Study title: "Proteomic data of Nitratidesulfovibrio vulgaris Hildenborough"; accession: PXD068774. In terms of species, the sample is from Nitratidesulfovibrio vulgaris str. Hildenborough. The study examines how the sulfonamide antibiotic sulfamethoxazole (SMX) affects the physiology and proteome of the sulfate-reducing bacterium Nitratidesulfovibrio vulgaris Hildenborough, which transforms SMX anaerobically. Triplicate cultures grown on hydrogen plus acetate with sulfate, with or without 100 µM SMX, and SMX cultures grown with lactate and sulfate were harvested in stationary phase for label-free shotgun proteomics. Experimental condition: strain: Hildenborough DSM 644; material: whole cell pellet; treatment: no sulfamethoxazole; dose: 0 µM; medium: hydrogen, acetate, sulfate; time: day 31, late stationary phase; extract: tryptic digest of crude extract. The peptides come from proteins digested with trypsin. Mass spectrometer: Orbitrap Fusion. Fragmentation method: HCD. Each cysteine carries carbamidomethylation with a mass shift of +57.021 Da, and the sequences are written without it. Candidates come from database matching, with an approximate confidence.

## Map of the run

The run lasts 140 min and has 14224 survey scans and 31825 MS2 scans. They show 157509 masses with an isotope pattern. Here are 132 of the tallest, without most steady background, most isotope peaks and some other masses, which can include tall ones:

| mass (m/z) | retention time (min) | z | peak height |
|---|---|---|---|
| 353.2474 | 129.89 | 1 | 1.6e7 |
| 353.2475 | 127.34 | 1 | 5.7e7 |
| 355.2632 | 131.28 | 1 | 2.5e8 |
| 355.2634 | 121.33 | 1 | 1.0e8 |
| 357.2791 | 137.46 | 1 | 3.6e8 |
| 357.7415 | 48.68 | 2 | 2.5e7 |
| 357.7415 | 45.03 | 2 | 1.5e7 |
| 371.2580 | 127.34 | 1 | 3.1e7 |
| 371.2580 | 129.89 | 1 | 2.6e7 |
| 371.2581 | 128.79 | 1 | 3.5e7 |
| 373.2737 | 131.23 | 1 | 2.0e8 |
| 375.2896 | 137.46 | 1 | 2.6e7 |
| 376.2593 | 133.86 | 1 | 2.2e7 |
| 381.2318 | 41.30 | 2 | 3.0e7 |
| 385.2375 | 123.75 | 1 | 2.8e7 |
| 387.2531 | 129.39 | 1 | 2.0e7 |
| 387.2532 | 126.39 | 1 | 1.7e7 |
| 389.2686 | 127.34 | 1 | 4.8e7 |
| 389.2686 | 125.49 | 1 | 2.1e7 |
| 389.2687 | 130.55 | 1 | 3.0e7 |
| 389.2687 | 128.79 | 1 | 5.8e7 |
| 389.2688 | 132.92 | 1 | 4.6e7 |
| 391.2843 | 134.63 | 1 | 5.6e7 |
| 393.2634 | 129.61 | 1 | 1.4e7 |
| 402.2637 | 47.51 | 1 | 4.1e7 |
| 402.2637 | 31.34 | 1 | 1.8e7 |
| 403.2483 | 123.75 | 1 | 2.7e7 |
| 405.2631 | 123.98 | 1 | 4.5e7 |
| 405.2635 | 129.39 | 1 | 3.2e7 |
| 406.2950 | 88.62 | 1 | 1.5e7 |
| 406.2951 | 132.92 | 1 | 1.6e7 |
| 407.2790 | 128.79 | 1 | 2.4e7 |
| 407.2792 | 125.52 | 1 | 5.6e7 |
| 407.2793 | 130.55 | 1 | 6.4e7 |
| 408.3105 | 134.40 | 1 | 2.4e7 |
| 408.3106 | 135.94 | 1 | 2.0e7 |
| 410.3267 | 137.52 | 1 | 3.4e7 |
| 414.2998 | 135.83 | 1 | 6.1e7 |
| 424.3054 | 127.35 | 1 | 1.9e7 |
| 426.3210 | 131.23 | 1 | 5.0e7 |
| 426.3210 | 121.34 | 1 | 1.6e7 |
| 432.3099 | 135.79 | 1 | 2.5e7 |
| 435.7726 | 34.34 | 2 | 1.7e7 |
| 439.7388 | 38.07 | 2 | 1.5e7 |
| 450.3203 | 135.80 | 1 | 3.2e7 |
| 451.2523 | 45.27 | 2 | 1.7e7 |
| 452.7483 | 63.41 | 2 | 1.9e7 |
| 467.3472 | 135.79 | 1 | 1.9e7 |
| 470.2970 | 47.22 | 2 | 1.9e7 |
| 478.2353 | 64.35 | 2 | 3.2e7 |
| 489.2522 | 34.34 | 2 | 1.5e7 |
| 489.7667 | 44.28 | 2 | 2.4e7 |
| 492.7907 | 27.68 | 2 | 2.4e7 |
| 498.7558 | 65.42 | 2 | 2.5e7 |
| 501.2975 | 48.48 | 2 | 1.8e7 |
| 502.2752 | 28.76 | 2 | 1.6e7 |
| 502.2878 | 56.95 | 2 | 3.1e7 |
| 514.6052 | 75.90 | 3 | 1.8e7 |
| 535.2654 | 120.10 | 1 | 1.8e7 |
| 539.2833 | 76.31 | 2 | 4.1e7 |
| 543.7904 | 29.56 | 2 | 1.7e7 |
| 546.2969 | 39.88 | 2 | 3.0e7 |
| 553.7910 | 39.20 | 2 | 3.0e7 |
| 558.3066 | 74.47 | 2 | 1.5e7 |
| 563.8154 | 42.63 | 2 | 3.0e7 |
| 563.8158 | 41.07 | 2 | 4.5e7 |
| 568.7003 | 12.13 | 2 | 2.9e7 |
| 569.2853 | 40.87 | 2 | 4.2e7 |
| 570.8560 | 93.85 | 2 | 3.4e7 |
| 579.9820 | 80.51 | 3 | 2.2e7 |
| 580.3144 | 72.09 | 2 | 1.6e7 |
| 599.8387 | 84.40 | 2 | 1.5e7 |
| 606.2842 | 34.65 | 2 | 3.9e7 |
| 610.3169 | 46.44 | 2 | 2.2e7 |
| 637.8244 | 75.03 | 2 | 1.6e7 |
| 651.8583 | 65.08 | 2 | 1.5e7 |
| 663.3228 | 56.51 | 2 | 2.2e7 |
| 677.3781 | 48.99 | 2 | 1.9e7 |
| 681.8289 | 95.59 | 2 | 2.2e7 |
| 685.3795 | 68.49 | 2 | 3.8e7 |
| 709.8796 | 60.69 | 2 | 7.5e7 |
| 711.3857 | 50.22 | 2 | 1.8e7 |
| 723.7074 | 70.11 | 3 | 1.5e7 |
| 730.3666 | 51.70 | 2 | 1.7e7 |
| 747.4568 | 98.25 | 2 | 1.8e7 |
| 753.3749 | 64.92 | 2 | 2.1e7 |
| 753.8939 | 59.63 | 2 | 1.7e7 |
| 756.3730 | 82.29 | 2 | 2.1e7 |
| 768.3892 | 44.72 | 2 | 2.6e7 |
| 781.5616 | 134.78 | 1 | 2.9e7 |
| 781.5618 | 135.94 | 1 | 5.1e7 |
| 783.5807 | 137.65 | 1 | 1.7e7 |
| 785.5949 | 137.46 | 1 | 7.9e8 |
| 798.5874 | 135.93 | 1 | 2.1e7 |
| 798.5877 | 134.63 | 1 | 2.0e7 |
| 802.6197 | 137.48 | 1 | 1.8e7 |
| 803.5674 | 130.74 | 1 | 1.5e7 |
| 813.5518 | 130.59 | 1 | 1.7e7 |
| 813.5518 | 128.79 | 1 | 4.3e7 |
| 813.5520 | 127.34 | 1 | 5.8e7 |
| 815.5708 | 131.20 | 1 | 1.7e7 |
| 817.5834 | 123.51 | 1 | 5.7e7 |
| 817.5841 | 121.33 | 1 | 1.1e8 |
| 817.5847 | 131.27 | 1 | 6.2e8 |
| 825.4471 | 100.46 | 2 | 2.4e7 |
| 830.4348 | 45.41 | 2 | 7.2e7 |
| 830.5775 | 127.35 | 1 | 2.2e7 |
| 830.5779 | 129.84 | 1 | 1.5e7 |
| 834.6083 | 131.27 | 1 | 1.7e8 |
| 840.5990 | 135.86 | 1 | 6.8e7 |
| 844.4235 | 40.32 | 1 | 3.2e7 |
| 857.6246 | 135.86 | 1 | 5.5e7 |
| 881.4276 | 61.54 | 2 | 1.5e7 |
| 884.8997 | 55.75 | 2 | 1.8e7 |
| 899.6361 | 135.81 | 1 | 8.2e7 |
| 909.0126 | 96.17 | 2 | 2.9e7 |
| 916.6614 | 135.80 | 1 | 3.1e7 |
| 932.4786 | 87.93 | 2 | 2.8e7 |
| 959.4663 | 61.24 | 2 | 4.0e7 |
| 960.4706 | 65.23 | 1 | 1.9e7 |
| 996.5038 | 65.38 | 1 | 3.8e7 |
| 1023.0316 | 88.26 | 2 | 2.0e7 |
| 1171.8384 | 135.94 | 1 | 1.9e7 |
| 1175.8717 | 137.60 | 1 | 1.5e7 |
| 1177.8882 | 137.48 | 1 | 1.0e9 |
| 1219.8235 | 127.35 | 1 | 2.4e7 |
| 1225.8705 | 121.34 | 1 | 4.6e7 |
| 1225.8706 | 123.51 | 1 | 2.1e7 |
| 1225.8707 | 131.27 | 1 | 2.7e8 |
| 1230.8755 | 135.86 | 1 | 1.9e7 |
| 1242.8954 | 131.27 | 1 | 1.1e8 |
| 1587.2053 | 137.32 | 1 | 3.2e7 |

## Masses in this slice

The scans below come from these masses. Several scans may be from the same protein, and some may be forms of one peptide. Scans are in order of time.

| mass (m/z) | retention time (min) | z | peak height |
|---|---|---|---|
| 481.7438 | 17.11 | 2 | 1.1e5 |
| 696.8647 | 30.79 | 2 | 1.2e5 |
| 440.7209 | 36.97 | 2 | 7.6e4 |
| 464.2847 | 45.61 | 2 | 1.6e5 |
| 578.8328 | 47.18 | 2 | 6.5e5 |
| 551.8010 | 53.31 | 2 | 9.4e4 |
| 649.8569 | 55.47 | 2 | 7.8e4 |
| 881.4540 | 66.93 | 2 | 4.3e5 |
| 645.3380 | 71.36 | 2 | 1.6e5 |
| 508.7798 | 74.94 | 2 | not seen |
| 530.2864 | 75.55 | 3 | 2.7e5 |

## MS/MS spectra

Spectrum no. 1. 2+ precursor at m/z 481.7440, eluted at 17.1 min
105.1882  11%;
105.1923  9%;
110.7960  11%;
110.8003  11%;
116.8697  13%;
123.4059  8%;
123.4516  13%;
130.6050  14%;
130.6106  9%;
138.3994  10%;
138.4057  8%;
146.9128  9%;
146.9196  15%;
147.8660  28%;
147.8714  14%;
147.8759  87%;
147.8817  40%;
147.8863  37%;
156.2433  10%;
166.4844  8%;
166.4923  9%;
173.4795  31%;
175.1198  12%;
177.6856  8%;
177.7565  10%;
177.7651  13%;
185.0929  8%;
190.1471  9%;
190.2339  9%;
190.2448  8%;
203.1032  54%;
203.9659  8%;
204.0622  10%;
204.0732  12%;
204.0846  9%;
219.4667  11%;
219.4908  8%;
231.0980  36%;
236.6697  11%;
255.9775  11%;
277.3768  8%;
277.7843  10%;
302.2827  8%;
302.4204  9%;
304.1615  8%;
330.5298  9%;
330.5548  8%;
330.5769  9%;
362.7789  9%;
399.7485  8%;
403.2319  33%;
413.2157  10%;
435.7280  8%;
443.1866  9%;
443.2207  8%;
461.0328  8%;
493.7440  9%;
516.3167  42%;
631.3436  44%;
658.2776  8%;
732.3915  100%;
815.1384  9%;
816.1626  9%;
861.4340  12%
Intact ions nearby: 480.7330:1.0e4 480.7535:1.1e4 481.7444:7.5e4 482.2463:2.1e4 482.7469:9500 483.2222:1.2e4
Annotated peaks: y(1) = 175.1198, y(2) = 304.1615, y(3) = 403.2319, y(4) = 516.3167, y(5) = 631.3436, y(6) = 732.3915, y(7) = 861.4340, b(2) = 231.0980, a(2) = 203.1032
Call: TETDIVER
Conf.: 99%
Source protein: Pyridine nucleotide-disulfide oxidoreductase (DVU_1772, Q72B66)

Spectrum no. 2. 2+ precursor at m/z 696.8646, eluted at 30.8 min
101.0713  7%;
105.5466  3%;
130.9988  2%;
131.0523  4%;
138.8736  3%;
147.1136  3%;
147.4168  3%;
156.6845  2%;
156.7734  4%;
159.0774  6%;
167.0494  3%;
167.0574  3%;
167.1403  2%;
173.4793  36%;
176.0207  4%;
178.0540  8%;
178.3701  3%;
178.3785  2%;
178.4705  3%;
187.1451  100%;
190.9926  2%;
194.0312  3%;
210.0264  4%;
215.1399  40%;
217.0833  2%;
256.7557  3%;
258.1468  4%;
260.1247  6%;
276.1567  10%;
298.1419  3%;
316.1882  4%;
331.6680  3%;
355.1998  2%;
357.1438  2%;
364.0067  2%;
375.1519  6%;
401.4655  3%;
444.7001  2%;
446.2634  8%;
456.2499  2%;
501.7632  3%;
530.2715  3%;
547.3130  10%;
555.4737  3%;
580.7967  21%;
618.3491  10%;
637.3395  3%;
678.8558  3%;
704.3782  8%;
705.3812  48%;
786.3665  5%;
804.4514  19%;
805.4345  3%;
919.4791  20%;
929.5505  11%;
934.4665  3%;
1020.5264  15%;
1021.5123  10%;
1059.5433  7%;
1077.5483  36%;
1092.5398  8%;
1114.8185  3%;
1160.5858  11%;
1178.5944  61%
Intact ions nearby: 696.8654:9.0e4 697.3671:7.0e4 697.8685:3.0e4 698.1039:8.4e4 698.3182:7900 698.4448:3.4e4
Annotated peaks: y(1) = 147.1136, y(2) = 276.1567, y(4) = 446.2634, y(5) = 547.3130, y(6) = 618.3491, y(7) = 705.3812, y(8) = 804.4514, y(9) = 919.4791, y(10) = 1020.5264, y(11) = 1077.5483, y(12) = 1178.5944, b(2) = 215.1399, b(3) = 316.1882, y(2)-18 = 258.1468, y(10)-18(2+) = 501.7632, y(11)-18 = 1059.5433, y(11)-18(2+) = 530.2715, y(12)-18 = 1160.5858, y(12)-18(2+) = 580.7967, y(13)-18(2+) = 637.3395, b(4)-18 = 355.1998, b(5)-18 = 456.2499, a(2) = 187.1451, internal-TG = 159.0774, internal-TD = 217.0833, internal-TGT = 260.1247, internal-TGTD = 375.1519
Call: TLTGTDVSATAVEK
Conf.: 99%
Source protein: Polysaccharide biosynthesis protein/methyltransferase, putative (DVU_3006, Q726V0)
Probable co-eluting peptide: ATQASETPEGFVR, 2+, precursor 696.84. Ions: y(6) = 704.3782, b(8) = 786.3665, y(8) = 934.4665, y(10) = 1092.5398

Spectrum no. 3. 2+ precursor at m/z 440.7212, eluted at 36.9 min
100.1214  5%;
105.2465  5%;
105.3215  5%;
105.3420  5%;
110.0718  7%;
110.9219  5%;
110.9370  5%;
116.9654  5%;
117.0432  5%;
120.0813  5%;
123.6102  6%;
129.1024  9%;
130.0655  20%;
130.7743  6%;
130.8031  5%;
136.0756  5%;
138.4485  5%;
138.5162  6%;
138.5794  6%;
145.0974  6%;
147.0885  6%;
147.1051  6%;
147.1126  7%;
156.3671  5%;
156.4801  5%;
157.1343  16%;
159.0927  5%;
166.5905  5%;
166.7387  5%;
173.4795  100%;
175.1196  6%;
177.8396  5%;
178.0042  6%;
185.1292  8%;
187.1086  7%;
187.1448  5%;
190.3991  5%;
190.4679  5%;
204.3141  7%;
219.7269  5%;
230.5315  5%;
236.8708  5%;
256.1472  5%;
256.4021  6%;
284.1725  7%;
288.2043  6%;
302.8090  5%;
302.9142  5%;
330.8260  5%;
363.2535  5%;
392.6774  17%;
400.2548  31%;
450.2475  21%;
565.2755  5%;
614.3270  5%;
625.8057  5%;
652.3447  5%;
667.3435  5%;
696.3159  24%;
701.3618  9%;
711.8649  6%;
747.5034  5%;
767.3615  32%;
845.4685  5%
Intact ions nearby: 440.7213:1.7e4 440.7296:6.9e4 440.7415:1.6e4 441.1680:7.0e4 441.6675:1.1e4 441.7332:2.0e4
Annotated peaks: y(1) = 175.1196, y(3) = 450.2475, y(4) = 565.2755, y(5) = 696.3159, b(2) = 185.1292, a(2) = 157.1343, Imm-F = 120.0813
Call: IAMDFQR
Conf.: 98%
Source protein: RNA polymerase sigma factor (DVU_1584, Q72BQ0)

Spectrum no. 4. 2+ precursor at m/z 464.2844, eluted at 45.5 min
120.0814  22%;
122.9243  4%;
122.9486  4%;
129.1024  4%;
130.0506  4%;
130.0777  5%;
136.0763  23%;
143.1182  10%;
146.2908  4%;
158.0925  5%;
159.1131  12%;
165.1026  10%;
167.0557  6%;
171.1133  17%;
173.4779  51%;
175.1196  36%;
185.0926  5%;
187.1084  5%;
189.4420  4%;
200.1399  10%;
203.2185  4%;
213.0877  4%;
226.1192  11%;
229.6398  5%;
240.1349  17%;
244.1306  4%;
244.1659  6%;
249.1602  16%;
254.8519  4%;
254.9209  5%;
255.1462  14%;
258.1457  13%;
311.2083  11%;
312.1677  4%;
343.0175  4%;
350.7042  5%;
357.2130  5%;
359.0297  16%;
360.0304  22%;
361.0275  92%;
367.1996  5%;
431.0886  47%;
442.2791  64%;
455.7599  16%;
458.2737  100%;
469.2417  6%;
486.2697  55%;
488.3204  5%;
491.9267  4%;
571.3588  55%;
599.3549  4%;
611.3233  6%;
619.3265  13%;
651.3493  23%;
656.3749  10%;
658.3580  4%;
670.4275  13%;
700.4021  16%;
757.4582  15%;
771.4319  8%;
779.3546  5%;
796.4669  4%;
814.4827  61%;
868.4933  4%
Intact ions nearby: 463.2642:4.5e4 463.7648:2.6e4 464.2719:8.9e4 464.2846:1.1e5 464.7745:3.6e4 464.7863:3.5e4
Annotated peaks: y(1) = 175.1196, y(4) = 458.2737, y(4)(2+) = 229.6398, y(5) = 571.3588, y(6) = 670.4275, y(7) = 757.4582, y(8) = 814.4827, b(2) = 171.1133, b(3) = 258.1457, b(4) = 357.2130, y(1)-17 = 158.0925, y(8)-18 = 796.4669, b(3)-18 = 240.1349, a(2) = 143.1182, internal-GSV-18 = 226.1192, internal-GSV = 244.1306
Call: LGSVLPSVR
Conf.: 99%
Source protein: Radical SAM domain protein (DVUA0097, Q72WJ2)

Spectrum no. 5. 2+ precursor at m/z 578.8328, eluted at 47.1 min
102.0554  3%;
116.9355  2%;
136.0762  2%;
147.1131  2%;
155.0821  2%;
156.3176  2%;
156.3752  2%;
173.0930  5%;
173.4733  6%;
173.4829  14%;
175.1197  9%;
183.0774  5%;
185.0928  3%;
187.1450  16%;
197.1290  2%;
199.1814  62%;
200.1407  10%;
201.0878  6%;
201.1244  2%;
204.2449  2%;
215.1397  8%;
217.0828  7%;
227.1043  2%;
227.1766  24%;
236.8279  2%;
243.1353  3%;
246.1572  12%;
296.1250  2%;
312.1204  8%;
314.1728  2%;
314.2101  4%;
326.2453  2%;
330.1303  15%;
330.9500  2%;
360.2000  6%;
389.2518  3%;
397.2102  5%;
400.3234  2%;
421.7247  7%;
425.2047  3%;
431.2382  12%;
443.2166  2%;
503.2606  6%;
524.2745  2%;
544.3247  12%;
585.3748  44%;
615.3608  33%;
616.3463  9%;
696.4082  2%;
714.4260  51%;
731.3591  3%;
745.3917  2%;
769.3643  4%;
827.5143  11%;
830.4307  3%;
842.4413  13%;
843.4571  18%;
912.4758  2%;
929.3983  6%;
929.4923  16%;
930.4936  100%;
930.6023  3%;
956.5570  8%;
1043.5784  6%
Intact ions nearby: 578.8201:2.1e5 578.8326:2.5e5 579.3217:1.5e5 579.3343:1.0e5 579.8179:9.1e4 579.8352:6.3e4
Annotated peaks: y(1) = 175.1197, y(3) = 389.2518, y(5) = 585.3748, y(7) = 843.4571, y(8) = 930.4936, y(9) = 1043.5784, b(2) = 227.1766, b(3) = 314.2101, y(6)-18 = 696.4082, y(8)-18 = 912.4758, a(2) = 199.1814, internal-TL-28 = 187.1450, internal-PV = 197.1290, internal-LS = 201.1244, internal-TL = 215.1397, internal-SE = 217.0828, internal-EP = 227.1043, Imm-E = 102.0554
Call: LLSEEPVTLR
Conf.: 99%
Source protein: RNA polymerase sigma factor (DVU_1584, Q72BQ0)
Probable co-eluting peptide: EAEIVALAGQR, 2+, precursor 578.82. Ions: b(2) = 201.0878, b(3) = 330.1303, y(3) = 360.2000, y(4) = 431.2382, b(4) = 443.2166, y(5) = 544.3247, y(6) = 615.3608, y(7) = 714.4260, y(8) = 827.5143, y(9) = 956.5570

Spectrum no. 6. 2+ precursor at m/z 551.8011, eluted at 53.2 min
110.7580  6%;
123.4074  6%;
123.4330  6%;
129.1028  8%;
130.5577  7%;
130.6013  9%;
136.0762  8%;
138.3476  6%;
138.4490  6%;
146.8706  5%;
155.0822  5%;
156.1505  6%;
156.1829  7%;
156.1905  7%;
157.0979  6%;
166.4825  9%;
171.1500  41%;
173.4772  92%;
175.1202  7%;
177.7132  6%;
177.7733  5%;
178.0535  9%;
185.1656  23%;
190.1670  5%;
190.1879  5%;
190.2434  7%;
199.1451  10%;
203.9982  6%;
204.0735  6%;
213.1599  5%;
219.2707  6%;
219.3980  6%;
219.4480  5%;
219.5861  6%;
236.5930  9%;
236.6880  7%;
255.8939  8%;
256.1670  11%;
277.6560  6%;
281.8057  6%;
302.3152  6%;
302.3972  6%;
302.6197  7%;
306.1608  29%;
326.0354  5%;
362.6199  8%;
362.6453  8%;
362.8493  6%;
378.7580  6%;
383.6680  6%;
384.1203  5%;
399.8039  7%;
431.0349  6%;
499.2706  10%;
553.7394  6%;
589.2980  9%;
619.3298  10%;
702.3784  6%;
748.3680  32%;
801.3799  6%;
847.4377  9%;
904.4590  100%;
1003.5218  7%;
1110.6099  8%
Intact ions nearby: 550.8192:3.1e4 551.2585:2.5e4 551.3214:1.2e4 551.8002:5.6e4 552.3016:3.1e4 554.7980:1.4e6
Annotated peaks: y(1) = 175.1202, y(2) = 306.1608, y(5) = 619.3298, y(6) = 748.3680, y(7) = 847.4377, y(8) = 904.4590, y(9) = 1003.5218, b(2) = 199.1451, b(3) = 256.1670, a(2) = 171.1500
Call: VVGVEVVDMR
Conf.: 99%
Source protein: Pyridine nucleotide-disulfide oxidoreductase (DVU_1772, Q72B66)

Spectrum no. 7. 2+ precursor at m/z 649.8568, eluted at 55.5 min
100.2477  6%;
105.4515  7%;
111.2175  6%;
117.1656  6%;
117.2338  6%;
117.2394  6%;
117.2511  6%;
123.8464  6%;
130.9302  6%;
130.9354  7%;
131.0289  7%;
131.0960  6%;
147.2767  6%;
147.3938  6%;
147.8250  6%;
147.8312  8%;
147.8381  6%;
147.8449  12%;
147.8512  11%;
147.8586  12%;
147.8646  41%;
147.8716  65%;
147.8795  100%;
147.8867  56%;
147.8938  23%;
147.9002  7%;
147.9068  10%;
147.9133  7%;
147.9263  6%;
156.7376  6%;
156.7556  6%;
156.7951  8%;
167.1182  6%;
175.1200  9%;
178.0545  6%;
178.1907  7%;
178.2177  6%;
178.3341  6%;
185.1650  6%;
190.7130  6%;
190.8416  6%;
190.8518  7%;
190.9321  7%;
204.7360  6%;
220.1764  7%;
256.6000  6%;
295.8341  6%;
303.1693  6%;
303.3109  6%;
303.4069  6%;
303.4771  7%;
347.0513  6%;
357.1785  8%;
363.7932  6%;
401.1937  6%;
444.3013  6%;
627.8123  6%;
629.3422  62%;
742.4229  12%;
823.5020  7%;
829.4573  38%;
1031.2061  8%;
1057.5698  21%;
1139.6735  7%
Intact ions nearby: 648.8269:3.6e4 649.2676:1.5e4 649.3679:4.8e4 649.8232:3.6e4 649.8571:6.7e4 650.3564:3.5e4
Annotated peaks: y(1) = 175.1200, y(6) = 629.3422, y(7) = 742.4229, y(8) = 829.4573, y(10) = 1057.5698, b(4) = 357.1785
Call: AGLDLSLPQTGAR
Conf.: 99%
Source protein: Radical SAM domain protein (DVUA0097, Q72WJ2)

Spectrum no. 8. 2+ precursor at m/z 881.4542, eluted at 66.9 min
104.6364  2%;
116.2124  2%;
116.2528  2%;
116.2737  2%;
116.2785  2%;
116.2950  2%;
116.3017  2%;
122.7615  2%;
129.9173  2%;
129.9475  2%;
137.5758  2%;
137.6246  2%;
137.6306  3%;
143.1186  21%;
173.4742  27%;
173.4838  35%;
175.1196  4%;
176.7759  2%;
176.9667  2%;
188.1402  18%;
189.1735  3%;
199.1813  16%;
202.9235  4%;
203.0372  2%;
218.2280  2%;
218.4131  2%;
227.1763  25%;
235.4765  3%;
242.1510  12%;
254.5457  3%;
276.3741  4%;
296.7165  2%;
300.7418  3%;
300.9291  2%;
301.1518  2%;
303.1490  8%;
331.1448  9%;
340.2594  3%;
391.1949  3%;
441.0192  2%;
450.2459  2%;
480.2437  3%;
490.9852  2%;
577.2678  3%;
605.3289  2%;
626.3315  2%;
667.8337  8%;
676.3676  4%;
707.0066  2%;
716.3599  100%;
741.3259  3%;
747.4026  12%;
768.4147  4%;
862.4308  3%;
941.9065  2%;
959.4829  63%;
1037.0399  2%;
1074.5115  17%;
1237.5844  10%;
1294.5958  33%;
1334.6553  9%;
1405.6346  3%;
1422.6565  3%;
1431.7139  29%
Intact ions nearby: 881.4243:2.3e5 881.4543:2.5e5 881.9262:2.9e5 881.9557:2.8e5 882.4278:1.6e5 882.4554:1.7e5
Annotated peaks: y(1) = 175.1196, y(3) = 391.1949, y(5) = 605.3289, y(6) = 676.3676, y(7) = 747.4026, y(8) = 862.4308, y(9) = 959.4829, y(9)(2+) = 480.2437, y(10) = 1074.5115, y(11) = 1237.5844, y(12) = 1294.5958, y(13) = 1422.6565, b(2) = 227.1763, b(3) = 340.2594, y(13)-17 = 1405.6346, a(2) = 199.1813
Call: LILQGYDPDAATLSER
Conf.: 99%
Source protein: RNA polymerase sigma factor (DVU_1584, Q72BQ0)

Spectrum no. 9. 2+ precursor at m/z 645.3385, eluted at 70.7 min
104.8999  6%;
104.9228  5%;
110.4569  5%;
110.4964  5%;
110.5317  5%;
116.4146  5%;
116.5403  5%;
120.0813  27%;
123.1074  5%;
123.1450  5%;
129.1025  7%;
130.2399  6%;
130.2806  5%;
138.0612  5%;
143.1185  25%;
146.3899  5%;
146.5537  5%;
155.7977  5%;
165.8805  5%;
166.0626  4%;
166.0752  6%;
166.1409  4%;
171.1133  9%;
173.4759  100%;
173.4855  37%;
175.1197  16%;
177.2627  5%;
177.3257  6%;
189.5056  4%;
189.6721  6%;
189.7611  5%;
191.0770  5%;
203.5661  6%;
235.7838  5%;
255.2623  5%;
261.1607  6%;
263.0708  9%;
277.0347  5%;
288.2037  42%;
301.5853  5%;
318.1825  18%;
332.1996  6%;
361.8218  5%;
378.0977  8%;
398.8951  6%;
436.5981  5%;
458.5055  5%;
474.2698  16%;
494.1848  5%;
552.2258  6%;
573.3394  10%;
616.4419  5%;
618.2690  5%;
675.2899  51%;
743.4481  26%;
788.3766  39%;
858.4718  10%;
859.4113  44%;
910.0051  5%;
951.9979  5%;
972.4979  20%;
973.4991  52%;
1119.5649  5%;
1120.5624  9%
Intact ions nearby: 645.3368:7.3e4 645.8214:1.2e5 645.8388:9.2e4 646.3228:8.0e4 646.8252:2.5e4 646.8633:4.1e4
Annotated peaks: y(1) = 175.1197, y(5) = 618.2690, y(6) = 675.2899, y(7) = 788.3766, y(8) = 859.4113, y(9) = 972.4979, y(10) = 1119.5649, b(2) = 171.1133, b(3) = 318.1825, a(2) = 143.1185, internal-FLA = 332.1996, Imm-F = 120.0813
Call: AVFLALGCPEGR
Conf.: 99%
Source protein: Pyridine nucleotide-disulfide oxidoreductase (DVU_1772, Q72B66)
Probable co-eluting peptide: GLM[Oxidation]DDVAVADIR, 2+, precursor 645.82. Ions: y(2) = 288.2037, y(4) = 474.2698, y(5) = 573.3394, y(7) = 743.4481, y(8) = 858.4718, y(9) = 973.4991

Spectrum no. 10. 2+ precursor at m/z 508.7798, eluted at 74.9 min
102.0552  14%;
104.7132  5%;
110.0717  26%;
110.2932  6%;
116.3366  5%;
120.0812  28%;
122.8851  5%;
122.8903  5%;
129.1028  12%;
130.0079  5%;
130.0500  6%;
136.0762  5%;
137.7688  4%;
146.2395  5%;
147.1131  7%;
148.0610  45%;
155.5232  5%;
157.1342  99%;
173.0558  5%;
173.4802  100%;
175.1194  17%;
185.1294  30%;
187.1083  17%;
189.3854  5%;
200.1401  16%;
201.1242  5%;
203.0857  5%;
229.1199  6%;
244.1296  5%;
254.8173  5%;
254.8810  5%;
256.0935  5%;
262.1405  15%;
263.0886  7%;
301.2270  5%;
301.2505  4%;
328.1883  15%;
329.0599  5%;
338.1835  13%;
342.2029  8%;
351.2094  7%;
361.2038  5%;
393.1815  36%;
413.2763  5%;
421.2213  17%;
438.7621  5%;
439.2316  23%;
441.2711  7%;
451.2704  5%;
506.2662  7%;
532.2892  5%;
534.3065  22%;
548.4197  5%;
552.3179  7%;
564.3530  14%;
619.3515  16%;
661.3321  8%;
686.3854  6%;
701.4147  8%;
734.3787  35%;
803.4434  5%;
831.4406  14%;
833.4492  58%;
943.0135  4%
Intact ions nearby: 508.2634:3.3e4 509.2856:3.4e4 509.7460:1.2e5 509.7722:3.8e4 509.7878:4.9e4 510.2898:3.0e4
Annotated peaks: y(1) = 175.1194, y(3) = 451.2704, y(4) = 564.3530, y(5) = 701.4147, y(5)(2+) = 351.2094, Imm-H = 110.0717, Imm-Y = 136.0762
Call: DSLHLYLR
Conf.: 90%
Source protein: RNA polymerase sigma factor (DVU_1584, Q72BQ0)
Probable co-eluting peptide: AIVDLIMDK, 2+, precursor 509.29. Ions: y(1) = 147.1131, b(2) = 185.1294, y(2) = 262.1405, y(3) = 393.1815, y(4) = 506.2662, y(5) = 619.3515, y(6) = 734.3787, y(7) = 833.4492

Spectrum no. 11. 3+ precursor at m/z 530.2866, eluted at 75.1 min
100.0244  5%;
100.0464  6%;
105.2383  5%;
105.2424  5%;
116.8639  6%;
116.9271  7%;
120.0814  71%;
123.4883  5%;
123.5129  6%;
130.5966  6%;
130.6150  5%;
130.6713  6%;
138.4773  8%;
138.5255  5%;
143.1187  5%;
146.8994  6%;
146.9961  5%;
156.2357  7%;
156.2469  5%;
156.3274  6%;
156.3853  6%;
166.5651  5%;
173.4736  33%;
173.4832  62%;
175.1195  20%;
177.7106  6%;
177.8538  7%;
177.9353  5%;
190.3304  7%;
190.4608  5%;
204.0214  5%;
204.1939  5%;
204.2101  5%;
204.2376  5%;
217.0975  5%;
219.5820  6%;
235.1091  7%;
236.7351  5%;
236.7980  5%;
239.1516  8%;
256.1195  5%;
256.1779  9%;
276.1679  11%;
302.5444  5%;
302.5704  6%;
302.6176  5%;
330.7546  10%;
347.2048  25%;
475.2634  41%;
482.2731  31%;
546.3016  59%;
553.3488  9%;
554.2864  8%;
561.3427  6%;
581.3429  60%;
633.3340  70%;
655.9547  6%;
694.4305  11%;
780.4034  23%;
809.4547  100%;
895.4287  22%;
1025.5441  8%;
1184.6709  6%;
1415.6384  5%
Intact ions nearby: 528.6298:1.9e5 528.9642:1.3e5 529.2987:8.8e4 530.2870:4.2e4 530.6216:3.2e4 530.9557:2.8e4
Annotated peaks: y(1) = 175.1195, y(2) = 276.1679, y(3) = 347.2048, y(4) = 475.2634, y(5) = 546.3016, y(6) = 633.3340, y(7) = 780.4034, y(8) = 895.4287, b(2) = 256.1779, b(4) = 482.2731, b(5) = 581.3429, b(6) = 694.4305, b(7) = 809.4547, b(2)-17 = 239.1516, b(9)-18 = 1025.5441, a(5) = 553.3488, internal-FS-18 = 217.0975, internal-FS = 235.1091, internal-PEVLD = 554.2864, Imm-F = 120.0814
Call: VRPEVLDFSAQATR
Conf.: 99%
Source protein: Cobalamin biosynthesis protein CbiM (cbiM, Q72D71)

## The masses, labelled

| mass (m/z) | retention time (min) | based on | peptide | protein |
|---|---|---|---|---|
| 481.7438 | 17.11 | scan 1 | TETDIVER | Pyridine nucleotide-disulfide oxidoreductase (Q72B66) |
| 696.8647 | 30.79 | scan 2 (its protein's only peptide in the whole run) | TLTGTDVSATAVEK | Polysaccharide biosynthesis protein/methyltransferase, putative (Q726V0) (rests on one peptide) |
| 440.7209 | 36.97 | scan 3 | IAMDFQR | RNA polymerase sigma factor (Q72BQ0) |
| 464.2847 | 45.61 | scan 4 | LGSVLPSVR | Radical SAM domain protein (Q72WJ2) |
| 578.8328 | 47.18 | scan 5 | LLSEEPVTLR | RNA polymerase sigma factor (Q72BQ0) |
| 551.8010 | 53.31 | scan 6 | VVGVEVVDMR | Pyridine nucleotide-disulfide oxidoreductase (Q72B66) |
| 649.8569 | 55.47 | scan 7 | AGLDLSLPQTGAR | Radical SAM domain protein (Q72WJ2) |
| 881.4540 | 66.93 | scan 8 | LILQGYDPDAATLSER | RNA polymerase sigma factor (Q72BQ0) |
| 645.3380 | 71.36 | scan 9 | AVFLALGCPEGR | Pyridine nucleotide-disulfide oxidoreductase (Q72B66) |
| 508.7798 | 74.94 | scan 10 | DSLHLYLR | RNA polymerase sigma factor (Q72BQ0) |
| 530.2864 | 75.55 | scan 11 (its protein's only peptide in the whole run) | VRPEVLDFSAQATR | cbiM (rests on one peptide) |

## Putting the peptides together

- Scans 1, 6 and 9: 3 peptides of Pyridine nucleotide-disulfide oxidoreductase (DVU_1772, Q72B66). These scans cover residues 312-319, 346-357 and 474-483 of its 673 residues.
- Scans 3, 5, 8 and 10: 4 peptides of RNA polymerase sigma factor (DVU_1584, Q72BQ0). These scans cover residues 75-82, 125-131, 208-223 and 305-314 of its 356 residues.
- Scans 4 and 7: 2 peptides of Radical SAM domain protein (DVUA0097, Q72WJ2). These scans cover residues 93-101 and 365-377 of its 499 residues.